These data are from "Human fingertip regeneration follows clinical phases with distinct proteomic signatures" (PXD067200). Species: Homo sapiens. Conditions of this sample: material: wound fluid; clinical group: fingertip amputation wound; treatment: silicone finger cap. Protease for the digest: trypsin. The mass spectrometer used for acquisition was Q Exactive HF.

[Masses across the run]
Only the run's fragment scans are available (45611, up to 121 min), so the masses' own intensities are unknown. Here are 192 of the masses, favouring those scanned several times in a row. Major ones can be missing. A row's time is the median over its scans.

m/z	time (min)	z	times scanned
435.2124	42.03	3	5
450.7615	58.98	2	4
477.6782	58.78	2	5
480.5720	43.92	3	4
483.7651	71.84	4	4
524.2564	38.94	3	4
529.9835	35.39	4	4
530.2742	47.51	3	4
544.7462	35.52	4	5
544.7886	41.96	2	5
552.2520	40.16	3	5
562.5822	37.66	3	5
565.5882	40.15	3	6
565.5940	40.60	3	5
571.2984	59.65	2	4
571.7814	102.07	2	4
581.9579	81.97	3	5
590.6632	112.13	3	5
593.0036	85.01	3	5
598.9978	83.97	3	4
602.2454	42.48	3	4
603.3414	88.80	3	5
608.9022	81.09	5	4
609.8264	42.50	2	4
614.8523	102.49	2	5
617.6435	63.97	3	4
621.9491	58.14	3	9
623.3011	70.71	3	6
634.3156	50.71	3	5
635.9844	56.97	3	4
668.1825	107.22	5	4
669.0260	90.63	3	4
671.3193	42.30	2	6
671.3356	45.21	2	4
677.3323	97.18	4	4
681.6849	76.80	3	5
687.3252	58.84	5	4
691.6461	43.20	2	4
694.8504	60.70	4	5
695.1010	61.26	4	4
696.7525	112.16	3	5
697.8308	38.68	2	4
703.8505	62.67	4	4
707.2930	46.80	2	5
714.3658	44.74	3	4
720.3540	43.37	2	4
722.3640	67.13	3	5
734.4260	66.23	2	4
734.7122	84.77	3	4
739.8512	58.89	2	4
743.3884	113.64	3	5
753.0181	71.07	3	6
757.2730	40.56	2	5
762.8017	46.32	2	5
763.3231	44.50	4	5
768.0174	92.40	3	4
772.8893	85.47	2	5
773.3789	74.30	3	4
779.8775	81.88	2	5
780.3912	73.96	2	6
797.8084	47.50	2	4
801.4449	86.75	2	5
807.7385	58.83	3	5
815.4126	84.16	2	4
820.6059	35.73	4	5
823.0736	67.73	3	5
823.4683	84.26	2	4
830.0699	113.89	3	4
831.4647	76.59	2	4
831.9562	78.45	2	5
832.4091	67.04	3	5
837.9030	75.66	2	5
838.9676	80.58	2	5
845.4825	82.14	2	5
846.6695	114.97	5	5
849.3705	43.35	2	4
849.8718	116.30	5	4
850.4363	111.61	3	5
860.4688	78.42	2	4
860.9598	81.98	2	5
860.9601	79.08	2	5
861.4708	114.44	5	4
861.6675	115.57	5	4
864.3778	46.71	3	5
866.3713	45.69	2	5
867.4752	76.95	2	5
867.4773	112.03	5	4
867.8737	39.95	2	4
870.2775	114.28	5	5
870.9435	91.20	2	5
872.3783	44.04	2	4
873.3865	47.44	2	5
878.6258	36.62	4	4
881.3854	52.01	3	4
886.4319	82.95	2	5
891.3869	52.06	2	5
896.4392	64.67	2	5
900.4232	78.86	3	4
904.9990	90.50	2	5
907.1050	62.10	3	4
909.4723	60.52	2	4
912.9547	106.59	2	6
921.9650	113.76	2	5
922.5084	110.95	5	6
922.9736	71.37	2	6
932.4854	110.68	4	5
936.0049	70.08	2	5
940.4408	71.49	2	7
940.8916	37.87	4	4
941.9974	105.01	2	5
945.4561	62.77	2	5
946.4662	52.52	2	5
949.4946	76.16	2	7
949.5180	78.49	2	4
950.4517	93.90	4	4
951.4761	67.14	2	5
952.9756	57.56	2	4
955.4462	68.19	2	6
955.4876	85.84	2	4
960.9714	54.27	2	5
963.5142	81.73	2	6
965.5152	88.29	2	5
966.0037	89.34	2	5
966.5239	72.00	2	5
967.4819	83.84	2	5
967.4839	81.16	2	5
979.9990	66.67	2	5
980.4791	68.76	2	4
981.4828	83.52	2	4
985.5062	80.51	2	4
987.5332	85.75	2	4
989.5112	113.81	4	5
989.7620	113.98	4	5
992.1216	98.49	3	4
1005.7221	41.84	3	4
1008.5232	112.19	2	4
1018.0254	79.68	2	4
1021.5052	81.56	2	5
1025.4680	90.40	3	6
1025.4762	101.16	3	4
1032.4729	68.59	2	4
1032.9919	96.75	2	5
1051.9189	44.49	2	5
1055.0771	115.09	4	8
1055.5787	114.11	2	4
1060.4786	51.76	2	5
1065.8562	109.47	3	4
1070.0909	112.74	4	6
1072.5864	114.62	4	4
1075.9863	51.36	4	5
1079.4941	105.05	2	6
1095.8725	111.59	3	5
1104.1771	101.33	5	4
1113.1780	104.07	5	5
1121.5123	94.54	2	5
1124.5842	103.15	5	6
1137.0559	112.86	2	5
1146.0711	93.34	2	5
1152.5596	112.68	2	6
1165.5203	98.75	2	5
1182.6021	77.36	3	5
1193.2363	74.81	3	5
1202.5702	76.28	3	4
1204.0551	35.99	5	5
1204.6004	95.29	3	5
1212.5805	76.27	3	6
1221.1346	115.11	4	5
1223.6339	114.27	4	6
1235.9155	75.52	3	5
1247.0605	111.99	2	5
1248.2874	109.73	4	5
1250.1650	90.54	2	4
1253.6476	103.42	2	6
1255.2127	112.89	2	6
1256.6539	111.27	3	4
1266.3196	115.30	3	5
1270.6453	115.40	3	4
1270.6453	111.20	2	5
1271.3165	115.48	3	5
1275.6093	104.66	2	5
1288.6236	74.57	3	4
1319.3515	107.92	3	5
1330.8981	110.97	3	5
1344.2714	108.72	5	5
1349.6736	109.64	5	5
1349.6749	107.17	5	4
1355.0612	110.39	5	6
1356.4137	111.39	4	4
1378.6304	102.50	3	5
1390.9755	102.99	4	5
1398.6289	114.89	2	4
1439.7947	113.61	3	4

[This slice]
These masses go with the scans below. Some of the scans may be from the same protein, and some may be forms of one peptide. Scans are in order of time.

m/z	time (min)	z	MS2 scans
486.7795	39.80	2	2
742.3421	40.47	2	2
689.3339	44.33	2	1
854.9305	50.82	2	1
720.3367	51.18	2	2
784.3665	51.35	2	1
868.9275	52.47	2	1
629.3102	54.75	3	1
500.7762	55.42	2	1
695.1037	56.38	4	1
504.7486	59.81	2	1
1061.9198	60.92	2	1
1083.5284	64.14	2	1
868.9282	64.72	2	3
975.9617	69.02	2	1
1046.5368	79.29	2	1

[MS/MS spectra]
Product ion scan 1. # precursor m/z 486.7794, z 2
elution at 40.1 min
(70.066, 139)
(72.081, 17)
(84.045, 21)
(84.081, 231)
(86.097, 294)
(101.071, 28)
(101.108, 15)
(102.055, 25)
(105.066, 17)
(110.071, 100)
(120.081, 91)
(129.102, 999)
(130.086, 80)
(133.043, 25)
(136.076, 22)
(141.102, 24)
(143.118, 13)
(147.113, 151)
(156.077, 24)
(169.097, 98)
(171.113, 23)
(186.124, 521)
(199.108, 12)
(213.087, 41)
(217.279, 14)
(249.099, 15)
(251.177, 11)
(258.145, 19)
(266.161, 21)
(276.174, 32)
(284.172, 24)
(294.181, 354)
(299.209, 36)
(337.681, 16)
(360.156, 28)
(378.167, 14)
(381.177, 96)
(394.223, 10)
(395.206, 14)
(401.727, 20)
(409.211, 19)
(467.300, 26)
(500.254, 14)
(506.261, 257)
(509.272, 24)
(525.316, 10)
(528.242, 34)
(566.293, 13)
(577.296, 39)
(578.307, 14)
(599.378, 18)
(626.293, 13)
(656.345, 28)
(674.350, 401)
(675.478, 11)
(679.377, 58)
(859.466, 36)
Putative IDs:
1. IGKPAPDFK | confident, 99%
Protein: Peroxiredoxin-2 (PRDX2, P32119)
What each peak is: y1 at 147.113, y2 at 294.181, y3 at 409.211, y4 at 506.261, y5 at 577.296, y6 at 674.350, y6^2 at 337.681, y7^2 at 401.727, y8 at 859.466, b2 at 171.113, b3 at 299.209, b5 at 467.300, b7 at 679.377, y1-18 at 129.102, y1-17 at 130.086, y6-18 at 656.345, a2 at 143.118, int. PA-28 at 141.102, int. PA at 169.097, int. GK at 186.124, int. PD at 213.087, int. PDF at 360.156, int. PAPD at 381.177, int. PAPDF at 528.242, Imm-P at 70.066, Imm-K-17 at 84.081, Imm-L/I at 86.097, Imm-K at 101.108, Imm-F at 120.081

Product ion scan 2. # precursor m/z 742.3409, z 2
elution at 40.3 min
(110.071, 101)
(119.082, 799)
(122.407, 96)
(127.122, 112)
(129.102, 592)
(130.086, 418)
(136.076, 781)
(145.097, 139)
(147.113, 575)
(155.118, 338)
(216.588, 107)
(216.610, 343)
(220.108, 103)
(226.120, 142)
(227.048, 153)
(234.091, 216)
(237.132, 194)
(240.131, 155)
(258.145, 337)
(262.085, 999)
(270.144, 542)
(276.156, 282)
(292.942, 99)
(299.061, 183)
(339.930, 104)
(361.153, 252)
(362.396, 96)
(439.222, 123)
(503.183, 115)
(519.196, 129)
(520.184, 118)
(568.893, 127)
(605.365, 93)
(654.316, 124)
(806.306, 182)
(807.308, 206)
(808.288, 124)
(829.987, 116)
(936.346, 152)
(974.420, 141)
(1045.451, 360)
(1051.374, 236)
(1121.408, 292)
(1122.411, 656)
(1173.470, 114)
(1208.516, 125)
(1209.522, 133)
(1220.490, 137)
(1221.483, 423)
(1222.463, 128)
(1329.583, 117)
Putative IDs:
1. [Delta:H(2)C(2)]-KGVC[Carbamidomethyl]EETSGAYEK | leaning, 65%
Protein: Protein AMBP (AMBP, P02760), if the peptide is right
What each peak is: y1 at 147.113, y2 at 276.156, y3 at 439.222, y6 at 654.316, y10 at 1173.470, y12 at 1329.583, b1 at 155.118, b9 at 974.420, b10 at 1045.451, b11 at 1208.516, y1-18 at 129.102, y1-17 at 130.086, y2-18 at 258.145, a1 at 127.122, Imm-Y at 136.076, b11 iso1 at 1209.522

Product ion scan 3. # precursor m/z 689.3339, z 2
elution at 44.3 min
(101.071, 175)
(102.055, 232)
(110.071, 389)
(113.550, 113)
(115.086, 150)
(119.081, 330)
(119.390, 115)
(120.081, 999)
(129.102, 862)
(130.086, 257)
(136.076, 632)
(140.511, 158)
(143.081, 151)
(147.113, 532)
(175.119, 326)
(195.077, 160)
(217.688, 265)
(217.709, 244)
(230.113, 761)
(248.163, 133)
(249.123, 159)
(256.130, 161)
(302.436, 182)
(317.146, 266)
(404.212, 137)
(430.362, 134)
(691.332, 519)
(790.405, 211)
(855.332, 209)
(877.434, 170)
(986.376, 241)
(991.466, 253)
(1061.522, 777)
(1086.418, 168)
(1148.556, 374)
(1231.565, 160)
Putative IDs:
1. TQSPSSVSASVGDR | fairly confident, 90%
Protein: Immunoglobulin kappa variable 1D-12 (IGKV1D-12, P01611) (or a close relative)
What each peak is: y1 at 175.119, y7 at 691.332, y8 at 790.405, y9 at 877.434, y11 at 1061.522, y12 at 1148.556, b2 at 230.113, b3 at 317.146, Imm-Q at 101.071

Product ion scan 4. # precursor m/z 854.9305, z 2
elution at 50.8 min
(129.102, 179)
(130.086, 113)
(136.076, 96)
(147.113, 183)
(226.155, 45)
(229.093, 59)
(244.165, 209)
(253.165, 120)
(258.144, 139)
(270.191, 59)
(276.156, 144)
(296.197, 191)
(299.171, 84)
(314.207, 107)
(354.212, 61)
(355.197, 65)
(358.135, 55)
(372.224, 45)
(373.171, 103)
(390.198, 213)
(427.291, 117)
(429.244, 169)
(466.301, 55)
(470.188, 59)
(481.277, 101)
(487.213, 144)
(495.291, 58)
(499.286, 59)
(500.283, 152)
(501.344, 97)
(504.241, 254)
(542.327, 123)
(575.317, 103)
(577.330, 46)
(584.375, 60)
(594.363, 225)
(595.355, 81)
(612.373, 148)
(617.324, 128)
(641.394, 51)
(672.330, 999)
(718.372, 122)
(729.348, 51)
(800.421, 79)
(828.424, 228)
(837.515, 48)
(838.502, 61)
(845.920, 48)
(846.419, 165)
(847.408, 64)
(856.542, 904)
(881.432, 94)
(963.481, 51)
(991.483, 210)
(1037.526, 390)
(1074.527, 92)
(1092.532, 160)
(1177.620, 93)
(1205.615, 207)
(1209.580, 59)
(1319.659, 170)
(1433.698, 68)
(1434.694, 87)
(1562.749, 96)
Putative IDs:
1. LRTEGDGVYTLNNEK | confident, 99%
Protein: Haptoglobin (HP, P00738)
What each peak is: y1 at 147.113, y2 at 276.156, y3 at 390.198, y4 at 504.241, y5 at 617.324, y6 at 718.372, y7 at 881.432, y9 at 1037.526, y11 at 1209.580, b2 at 270.191, b4 at 500.283, b6 at 672.330, b7 at 729.348, b8 at 828.424, b9 at 991.483, b10 at 1092.532, b11 at 1205.615, b12 at 1319.659, b13 at 1433.698, b14 at 1562.749, y1-18 at 129.102, y1-17 at 130.086, y2-18 at 258.144, y3-17 at 373.171, y4-17 at 487.213, y8-17 at 963.481, b2-17 at 253.165, b3-17 at 354.212, b10-18 at 1074.527, a8 at 800.421, a11 at 1177.620, precursor-18^2 at 845.920, precursor-17^2 at 846.419, int. NN at 229.093, int. NNE at 358.135, Imm-Y at 136.076, b13 iso1 at 1434.694

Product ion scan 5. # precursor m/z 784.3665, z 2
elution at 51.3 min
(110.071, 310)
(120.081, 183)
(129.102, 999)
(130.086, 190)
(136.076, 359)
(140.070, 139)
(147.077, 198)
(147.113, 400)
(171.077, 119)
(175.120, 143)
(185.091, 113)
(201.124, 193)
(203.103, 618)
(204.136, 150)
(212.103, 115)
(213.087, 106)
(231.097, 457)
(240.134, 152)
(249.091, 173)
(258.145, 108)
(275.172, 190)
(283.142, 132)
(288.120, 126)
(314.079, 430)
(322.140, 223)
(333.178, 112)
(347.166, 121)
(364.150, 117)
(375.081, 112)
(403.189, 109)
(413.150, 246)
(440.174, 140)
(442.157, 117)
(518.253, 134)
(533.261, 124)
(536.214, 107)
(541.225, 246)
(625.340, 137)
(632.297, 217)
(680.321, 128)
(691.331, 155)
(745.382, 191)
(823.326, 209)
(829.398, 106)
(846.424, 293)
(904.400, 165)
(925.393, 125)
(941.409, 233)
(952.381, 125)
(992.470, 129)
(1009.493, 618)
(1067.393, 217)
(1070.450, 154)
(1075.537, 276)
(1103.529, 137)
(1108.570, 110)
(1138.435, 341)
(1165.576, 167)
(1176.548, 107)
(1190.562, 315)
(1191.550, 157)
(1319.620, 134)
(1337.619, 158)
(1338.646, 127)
Putative IDs:
1. TEGDGVYTLNNEKQ | confident, 99%
Protein: Haptoglobin (HP, P00738)
What each peak is: y1 at 147.077, y2 at 275.172, y4 at 518.253, y5 at 632.297, y6 at 745.382, y7 at 846.424, y8 at 1009.493, y9 at 1108.570, y10 at 1165.576, y12 at 1337.619, b2 at 231.097, b3 at 288.120, y2-17 at 258.145, y7-17 at 829.398, y8-17 at 992.470, y12-18 at 1319.620, b2-18 at 213.087, b5-18 at 442.157, b6-18 at 541.225, a2 at 203.103, Imm-Y at 136.076

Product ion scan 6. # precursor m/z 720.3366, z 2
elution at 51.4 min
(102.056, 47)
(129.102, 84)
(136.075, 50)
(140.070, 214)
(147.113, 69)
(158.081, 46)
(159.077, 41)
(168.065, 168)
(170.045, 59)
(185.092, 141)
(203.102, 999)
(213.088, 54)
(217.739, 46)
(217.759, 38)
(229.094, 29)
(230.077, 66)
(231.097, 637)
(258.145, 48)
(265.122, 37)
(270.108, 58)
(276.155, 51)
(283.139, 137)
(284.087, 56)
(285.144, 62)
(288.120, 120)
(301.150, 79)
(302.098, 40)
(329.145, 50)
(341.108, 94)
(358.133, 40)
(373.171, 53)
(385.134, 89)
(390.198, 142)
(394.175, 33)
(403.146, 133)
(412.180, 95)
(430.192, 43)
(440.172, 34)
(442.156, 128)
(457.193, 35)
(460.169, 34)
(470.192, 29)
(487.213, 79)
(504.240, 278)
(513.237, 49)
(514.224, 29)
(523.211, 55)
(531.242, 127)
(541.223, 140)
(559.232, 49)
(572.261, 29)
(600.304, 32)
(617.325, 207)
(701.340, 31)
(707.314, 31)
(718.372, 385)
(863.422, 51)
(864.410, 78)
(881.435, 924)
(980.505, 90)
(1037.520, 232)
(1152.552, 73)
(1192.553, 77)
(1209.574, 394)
Against scan 5, this peptide measures about 128.06 Da lighter. The peaks in common include that scan's b2 and b3. Moved by the same mass: scan 5's y2 to 147.113 (y1 here), y4 to 390.198 (y3 here), y5 to 504.240 (y4 here), y6 to 617.325 (y5 here), y7 to 718.372 (y6 here).
Putative IDs:
1. TEGDGVYTLNNEK | confident, 99%
Protein: Haptoglobin (HP, P00738)
What each peak is: y1 at 147.113, y2 at 276.155, y3 at 390.198, y4 at 504.240, y5 at 617.325, y6 at 718.372, y7 at 881.435, y8 at 980.505, y9 at 1037.520, y10 at 1152.552, y11 at 1209.574, b2 at 231.097, b3 at 288.120, b4 at 403.146, b5 at 460.169, b6 at 559.232, y1-18 at 129.102, y2-18 at 258.145, y3-17 at 373.171, y4-17 at 487.213, y5-17 at 600.304, y6-17 at 701.340, y7-18 at 863.422, y7-17 at 864.410, y11-17 at 1192.553, b2-18 at 213.088, b3-18 at 270.108, b4-18 at 385.134, b5-18 at 442.156, b6-18 at 541.223, a2 at 203.102, a6 at 531.242, int. NN at 229.094, int. GDG at 230.077, int. EGD-18 at 284.087, int. EGD at 302.098, int. GDGV at 329.145, int. NNE at 358.133, Imm-E at 102.056, Imm-Y at 136.075

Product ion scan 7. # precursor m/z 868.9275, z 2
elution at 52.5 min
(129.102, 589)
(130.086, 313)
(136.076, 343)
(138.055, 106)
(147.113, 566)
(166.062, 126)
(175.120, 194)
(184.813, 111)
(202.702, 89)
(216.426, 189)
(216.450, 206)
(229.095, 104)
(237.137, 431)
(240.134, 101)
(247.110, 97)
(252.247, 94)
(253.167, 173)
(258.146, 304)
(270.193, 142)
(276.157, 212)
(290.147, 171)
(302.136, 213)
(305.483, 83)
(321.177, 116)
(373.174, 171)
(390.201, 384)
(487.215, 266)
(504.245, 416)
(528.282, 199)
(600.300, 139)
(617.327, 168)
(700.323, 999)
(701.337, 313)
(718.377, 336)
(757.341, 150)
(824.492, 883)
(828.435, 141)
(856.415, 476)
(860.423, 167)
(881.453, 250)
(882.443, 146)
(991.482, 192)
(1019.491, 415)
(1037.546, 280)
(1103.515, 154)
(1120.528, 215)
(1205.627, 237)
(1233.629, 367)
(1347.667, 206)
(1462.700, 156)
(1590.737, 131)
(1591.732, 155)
Against scan 4, this peptide measures about 27.99 Da heavier. Shared peaks include scan 4's b2, y1, y2, y3, y4, y5, y6 and y9. Moved by the same mass: that scan's b4 to 528.282, b6 to 700.323, b7 to 757.341, b8 to 856.415, b9 to 1019.491.
Putative IDs:
1. LRT[Formyl]EGDGVYTLNNEK | fairly confident, 85%
Protein: Haptoglobin (HP, P00738)
What each peak is: y1 at 147.113, y2 at 276.157, y3 at 390.201, y4 at 504.245, y5 at 617.327, y6 at 718.377, y7 at 881.453, y9 at 1037.546, b2 at 270.193, b4 at 528.282, b6 at 700.323, b7 at 757.341, b8 at 856.415, b9 at 1019.491, b10 at 1120.528, b11 at 1233.629, b12 at 1347.667, b14 at 1590.737, y1-18 at 129.102, y1-17 at 130.086, y2-18 at 258.146, y3-17 at 373.174, y4-17 at 487.215, y5-17 at 600.300, y6-17 at 701.337, b2-17 at 253.167, b10-17 at 1103.515, a11 at 1205.627, precursor-17^2 at 860.423, int. NN at 229.095, Imm-Y at 136.076, b14 iso1 at 1591.732

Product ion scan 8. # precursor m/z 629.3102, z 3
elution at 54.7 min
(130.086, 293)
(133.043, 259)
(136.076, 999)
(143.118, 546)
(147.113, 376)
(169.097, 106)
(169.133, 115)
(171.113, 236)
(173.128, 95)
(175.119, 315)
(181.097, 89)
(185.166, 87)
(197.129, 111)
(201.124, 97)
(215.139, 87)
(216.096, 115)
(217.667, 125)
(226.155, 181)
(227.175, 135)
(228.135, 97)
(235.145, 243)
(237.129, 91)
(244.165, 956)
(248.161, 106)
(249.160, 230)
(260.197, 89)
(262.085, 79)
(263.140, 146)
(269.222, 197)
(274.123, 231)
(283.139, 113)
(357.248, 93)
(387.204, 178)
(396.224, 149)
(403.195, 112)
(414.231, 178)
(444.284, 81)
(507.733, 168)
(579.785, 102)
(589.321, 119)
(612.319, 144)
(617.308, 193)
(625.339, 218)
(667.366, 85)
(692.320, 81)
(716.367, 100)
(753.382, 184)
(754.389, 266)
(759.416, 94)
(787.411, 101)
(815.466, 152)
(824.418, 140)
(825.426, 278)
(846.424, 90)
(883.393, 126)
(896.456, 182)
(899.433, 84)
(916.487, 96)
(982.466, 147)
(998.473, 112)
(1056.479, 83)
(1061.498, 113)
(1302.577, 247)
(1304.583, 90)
Putative IDs:
1. AVGDKLPEC[Carbamidomethyl]EAVC[Carbamidomethyl]GK[Formyl]PK | fairly confident, 85%
Protein: Haptoglobin (HP, P00738) (or a close relative)
What each peak is: y1 at 147.113, y2 at 244.165, y5 at 617.308, y7 at 787.411, y11 at 1302.577, b2 at 171.113, b3 at 228.135, y1-17 at 130.086, y2-18 at 226.155, y8-17 at 899.433, a2 at 143.118, int. GDKL at 414.231, Imm-C(cam) at 133.043

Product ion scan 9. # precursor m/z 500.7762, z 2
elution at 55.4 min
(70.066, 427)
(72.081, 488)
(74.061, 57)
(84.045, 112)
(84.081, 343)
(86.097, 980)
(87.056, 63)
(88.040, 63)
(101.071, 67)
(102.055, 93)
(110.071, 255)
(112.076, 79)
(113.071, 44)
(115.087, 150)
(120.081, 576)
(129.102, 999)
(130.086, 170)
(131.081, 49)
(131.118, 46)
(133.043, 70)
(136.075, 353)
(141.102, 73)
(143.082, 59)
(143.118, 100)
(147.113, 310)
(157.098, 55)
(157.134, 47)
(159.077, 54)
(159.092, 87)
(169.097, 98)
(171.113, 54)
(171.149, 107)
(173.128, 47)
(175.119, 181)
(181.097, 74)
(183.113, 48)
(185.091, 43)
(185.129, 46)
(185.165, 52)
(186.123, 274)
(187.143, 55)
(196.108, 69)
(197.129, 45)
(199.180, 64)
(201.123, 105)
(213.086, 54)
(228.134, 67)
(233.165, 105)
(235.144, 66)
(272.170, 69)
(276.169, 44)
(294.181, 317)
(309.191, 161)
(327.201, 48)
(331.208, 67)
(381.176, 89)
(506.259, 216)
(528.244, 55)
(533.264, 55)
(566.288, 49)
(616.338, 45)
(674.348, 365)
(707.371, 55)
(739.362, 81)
Relative to scan 1, the neutral mass is about 27.99 Da heavier. Shared peaks include that scan's b2, y1, y2, y4 and y6. Shifted by that mass: scan 1's b3 to 327.201, b7 to 707.371.
Putative IDs:
1. IGK[Formyl]PAPDFK | leaning, 80%
2. [Formyl]-IGKPAPDFK | doubtful, 10%
Protein: Peroxiredoxin-2 (PRDX2, P32119)
What each peak is, taking the likeliest candidate: y1 at 147.113, y2 at 294.181, y4 at 506.259, y6 at 674.348, b2 at 171.113, b3 at 327.201, b7 at 707.371, y1-18 at 129.102, y1-17 at 130.086, y2-18 at 276.169, b3-18 at 309.191, a2 at 143.118, int. PAPD at 381.176, int. PAPDF at 528.244, Imm-P at 70.066, Imm-K-17 at 84.081, Imm-L/I at 86.097, Imm-D at 88.040, Imm-F at 120.081

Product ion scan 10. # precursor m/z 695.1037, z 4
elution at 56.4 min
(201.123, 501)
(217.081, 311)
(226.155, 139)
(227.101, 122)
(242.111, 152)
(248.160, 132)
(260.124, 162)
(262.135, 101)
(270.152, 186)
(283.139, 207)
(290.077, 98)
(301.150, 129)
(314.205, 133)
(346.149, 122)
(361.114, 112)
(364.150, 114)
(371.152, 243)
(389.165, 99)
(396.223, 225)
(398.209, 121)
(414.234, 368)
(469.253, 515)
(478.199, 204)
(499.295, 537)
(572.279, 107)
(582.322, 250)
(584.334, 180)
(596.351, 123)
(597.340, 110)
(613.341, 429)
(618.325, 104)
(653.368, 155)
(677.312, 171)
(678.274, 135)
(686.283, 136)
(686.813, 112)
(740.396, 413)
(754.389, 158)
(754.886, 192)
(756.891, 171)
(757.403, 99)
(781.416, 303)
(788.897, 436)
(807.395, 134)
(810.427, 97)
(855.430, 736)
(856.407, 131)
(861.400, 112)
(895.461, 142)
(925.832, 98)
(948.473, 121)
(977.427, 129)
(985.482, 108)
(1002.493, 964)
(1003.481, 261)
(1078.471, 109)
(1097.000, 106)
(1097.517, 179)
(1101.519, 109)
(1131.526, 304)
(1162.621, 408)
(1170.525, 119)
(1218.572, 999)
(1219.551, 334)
Putative IDs:
1. AVGDKLPEC[Carbamidomethyl]EAVC[Carbamidomethyl]GKPK[Carbamyl]NPANPVQR | doubtful, 35%
Protein: Haptoglobin (HP, P00738) (or a close relative), if the peptide is right
What each peak is: y4 at 499.295, y5 at 613.341, y7 at 781.416, y8 at 895.461, y10^2 at 582.322, y13^2 at 754.886, y19^2 at 1097.517, b6 at 584.334, b8 at 810.427, b11 at 1170.525, b16^2 at 856.407, b21-17^2 at 1131.526

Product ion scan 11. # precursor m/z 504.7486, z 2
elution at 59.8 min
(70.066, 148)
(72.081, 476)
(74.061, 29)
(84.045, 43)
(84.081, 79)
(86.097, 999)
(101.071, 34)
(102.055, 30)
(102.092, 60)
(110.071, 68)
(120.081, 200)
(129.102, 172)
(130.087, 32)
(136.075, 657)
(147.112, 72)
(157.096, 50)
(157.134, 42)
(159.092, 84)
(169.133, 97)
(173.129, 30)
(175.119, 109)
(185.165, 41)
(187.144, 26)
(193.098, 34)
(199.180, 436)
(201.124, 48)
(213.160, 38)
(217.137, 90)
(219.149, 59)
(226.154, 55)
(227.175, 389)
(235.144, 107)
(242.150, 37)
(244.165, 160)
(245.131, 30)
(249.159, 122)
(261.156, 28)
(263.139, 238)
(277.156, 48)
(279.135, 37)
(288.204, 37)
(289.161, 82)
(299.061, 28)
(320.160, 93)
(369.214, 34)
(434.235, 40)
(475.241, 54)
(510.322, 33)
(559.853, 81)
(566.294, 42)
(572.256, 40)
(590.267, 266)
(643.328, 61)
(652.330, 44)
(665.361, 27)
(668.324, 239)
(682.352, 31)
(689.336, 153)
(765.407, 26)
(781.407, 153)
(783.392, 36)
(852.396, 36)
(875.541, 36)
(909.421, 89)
Putative IDs:
1. VGYVS[Formyl]GWGR | fairly confident, 90%
Protein: Haptoglobin (HP, P00738)
What each peak is: y1 at 175.119, y4 at 475.241, y5 at 590.267, y6 at 689.336, y7 at 852.396, y8 at 909.421, b2 at 157.096, b3 at 320.160, y5-18 at 572.256, a2 at 129.102, Imm-V at 72.081, Imm-Y at 136.075, Imm-W at 159.092

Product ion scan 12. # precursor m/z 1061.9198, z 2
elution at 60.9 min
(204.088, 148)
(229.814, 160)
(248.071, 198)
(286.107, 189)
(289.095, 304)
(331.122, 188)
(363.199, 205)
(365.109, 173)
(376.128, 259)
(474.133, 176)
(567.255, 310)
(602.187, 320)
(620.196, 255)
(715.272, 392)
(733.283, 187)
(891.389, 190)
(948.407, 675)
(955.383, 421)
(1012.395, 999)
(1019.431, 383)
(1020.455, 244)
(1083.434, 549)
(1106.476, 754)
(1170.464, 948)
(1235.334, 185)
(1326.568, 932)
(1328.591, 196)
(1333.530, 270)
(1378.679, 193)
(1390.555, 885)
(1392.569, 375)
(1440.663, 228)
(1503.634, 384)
Putative IDs:
1. EDSC[Carbamidomethyl]QLGYSAGPC[Carbamidomethyl]MGM[Oxidation]TSR | fairly confident, 95%
Protein: Protein AMBP (AMBP, P02760)
What each peak is: y3 at 363.199, y5 at 567.255, y8 at 955.383, y9 at 1012.395, y10 at 1083.434, y11 at 1170.464, y12 at 1333.530, y13 at 1390.555, y14 at 1503.634, b5 at 620.196, b6 at 733.283, y9-64 at 948.407, y10-64 at 1019.431, y11-64 at 1106.476, b4-18 at 474.133, b5-18 at 602.187, b6-18 at 715.272, int. SC[Carbamidomethyl] at 248.071, int. C[Carbamidomethyl]Q at 289.095, int. SC[Carbamidomethyl]Q at 376.128

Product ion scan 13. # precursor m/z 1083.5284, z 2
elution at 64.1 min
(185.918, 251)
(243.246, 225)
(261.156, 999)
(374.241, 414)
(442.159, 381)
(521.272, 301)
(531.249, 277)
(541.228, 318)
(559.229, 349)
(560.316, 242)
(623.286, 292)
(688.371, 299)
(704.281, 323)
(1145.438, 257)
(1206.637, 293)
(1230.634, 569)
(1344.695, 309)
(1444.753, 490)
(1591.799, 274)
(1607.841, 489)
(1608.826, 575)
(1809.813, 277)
Putative IDs:
1. TEGDGVYTLNNEK[Carbamidomethyl]QWINK | doubtful, 25%
2. TEGDGVYTLNNE[Carbamidomethyl]KQWINK | doubtful, 15%
Protein: Haptoglobin (HP, P00738), if the peptide is right
What each peak is, taking the likeliest candidate: y2 at 261.156, y3 at 374.241, y4 at 560.316, y5 at 688.371, y9 at 1230.634, y11 at 1444.753, y12 at 1607.841, b6 at 559.229, b5-18 at 442.159, b6-18 at 541.228, b7-18 at 704.281

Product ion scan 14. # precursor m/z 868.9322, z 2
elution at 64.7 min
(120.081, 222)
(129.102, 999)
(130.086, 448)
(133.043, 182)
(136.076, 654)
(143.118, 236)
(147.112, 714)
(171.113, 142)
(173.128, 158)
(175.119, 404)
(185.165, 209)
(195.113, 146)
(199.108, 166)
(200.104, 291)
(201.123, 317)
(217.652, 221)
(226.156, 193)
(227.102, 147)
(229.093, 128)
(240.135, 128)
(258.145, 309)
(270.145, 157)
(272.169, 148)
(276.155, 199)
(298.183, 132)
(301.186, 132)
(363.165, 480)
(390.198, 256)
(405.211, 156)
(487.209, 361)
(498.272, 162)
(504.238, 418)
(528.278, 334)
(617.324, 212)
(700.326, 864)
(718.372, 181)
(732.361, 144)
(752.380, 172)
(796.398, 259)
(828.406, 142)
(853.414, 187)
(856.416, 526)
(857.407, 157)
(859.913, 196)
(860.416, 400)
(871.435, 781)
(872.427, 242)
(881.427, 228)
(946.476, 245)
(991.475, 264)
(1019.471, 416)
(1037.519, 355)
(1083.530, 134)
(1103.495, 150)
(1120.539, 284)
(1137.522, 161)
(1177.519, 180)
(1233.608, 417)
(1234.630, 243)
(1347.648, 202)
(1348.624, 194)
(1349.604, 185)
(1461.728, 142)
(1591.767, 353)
Same precursor as scan 7, but 12 min later. A modification may sit on another residue here, which would move the fragments between the two sites. Shared peaks include that scan's b11, b12, y1, y2, y3, y4, y5 and y6.
Putative IDs:
1. [Formyl]-LRTEGDGVYTLNNEK | leaning, 70%
2. LRT[Formyl]EGDGVYTLNNEK | doubtful, 15%
Protein: Haptoglobin (HP, P00738)
What each peak is, taking the likeliest candidate: y1 at 147.112, y2 at 276.155, y3 at 390.198, y4 at 504.238, y5 at 617.324, y6 at 718.372, y7 at 881.427, y9 at 1037.519, b2 at 298.183, b4 at 528.278, b6 at 700.326, b8 at 856.416, b9 at 1019.471, b10 at 1120.539, b11 at 1233.608, b12 at 1347.648, y1-18 at 129.102, y1-17 at 130.086, y2-18 at 258.145, y4-17 at 487.209, b10-17 at 1103.495, precursor-18^2 at 859.913, precursor-17^2 at 860.416, int. NN at 229.093, Imm-Y at 136.076

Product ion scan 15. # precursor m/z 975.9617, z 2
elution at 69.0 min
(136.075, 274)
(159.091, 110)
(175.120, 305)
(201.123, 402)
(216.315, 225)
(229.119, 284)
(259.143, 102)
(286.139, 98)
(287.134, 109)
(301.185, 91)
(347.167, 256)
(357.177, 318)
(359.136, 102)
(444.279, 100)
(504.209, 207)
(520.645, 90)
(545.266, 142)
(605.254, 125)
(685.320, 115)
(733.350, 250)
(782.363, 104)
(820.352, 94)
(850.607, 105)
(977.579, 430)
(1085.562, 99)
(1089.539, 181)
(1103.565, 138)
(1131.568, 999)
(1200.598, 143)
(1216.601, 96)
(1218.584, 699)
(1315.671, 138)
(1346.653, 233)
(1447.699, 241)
Putative IDs:
1. DIQM[Oxidation]TQTPSSLS[Formyl]ASLGDR | doubtful, 15%
2. DIQM[Oxidation]TQTPSSLSAS[Formyl]LGDR | doubtful, 15%
What each peak is, taking the likeliest candidate: y1 at 175.120, y3 at 347.167, y7 at 733.350, y13 at 1346.653, y14 at 1447.699, b2 at 229.119, b3 at 357.177, b4 at 504.209, b5 at 605.254, b11 at 1218.584, y12-18 at 1200.598, a2 at 201.123, int. TPS at 286.139

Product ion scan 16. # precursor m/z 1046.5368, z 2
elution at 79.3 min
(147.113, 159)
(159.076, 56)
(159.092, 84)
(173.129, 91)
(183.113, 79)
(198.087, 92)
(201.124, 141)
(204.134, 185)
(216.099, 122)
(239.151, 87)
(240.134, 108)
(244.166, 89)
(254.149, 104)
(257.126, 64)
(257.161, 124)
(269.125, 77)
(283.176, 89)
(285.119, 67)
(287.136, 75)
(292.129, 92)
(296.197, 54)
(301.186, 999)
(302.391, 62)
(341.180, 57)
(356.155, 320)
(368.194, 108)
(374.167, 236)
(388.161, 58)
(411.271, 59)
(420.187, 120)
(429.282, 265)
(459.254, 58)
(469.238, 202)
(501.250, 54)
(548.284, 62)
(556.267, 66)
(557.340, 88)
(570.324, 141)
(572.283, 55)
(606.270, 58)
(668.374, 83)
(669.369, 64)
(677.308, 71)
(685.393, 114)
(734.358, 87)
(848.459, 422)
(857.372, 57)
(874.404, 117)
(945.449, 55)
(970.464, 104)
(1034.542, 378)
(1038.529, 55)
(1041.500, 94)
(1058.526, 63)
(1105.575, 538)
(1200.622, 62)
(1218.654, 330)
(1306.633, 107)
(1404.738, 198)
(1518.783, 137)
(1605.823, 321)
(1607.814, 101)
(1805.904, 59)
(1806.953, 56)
Putative IDs: not identified

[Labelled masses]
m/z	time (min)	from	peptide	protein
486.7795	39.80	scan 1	IGKPAPDFK	PRDX2
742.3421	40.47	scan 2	[Delta:H(2)C(2)]-KGVC[Carbamidomethyl]EETSGAYEK (uncertain)	AMBP, if the peptide is right
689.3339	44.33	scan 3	TQSPSSVSASVGDR	IGKV1D-12 (or a close relative)
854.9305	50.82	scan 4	LRTEGDGVYTLNNEK	HP
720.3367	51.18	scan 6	TEGDGVYTLNNEK	HP
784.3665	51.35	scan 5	TEGDGVYTLNNEKQ	HP
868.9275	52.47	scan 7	LRT[Formyl]EGDGVYTLNNEK	HP
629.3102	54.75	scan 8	AVGDKLPEC[Carbamidomethyl]EAVC[Carbamidomethyl]GK[Formyl]PK	HP (or a close relative)
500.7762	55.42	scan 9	IGK[Formyl]PAPDFK (site uncertain)	PRDX2
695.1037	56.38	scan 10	AVGDKLPEC[Carbamidomethyl]EAVC[Carbamidomethyl]GKPK[Carbamyl]NPANPVQR (only a guess)	HP (or a close relative), if the peptide is right
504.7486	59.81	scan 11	VGYVS[Formyl]GWGR	HP
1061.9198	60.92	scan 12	EDSC[Carbamidomethyl]QLGYSAGPC[Carbamidomethyl]MGM[Oxidation]TSR	AMBP
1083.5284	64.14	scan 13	TEGDGVYTLNNEK[Carbamidomethyl]QWINK (only a guess)	HP, if the peptide is right
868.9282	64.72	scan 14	[Formyl]-LRTEGDGVYTLNNEK (site uncertain)	HP
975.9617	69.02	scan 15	DIQM[Oxidation]TQTPSSLS[Formyl]ASLGDR (only a guess)	-
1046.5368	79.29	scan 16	unknown	-

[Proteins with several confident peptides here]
- Scans 4, 5, 6, 7, 8, 11 and 14: 5 peptides of Haptoglobin (HP, P00738). These scans cover residues 117-132, 137-153 and 278-286 of its 406 residues. 1 of the peptides could also come from a close relative. Scans 10 and 13 may belong here too.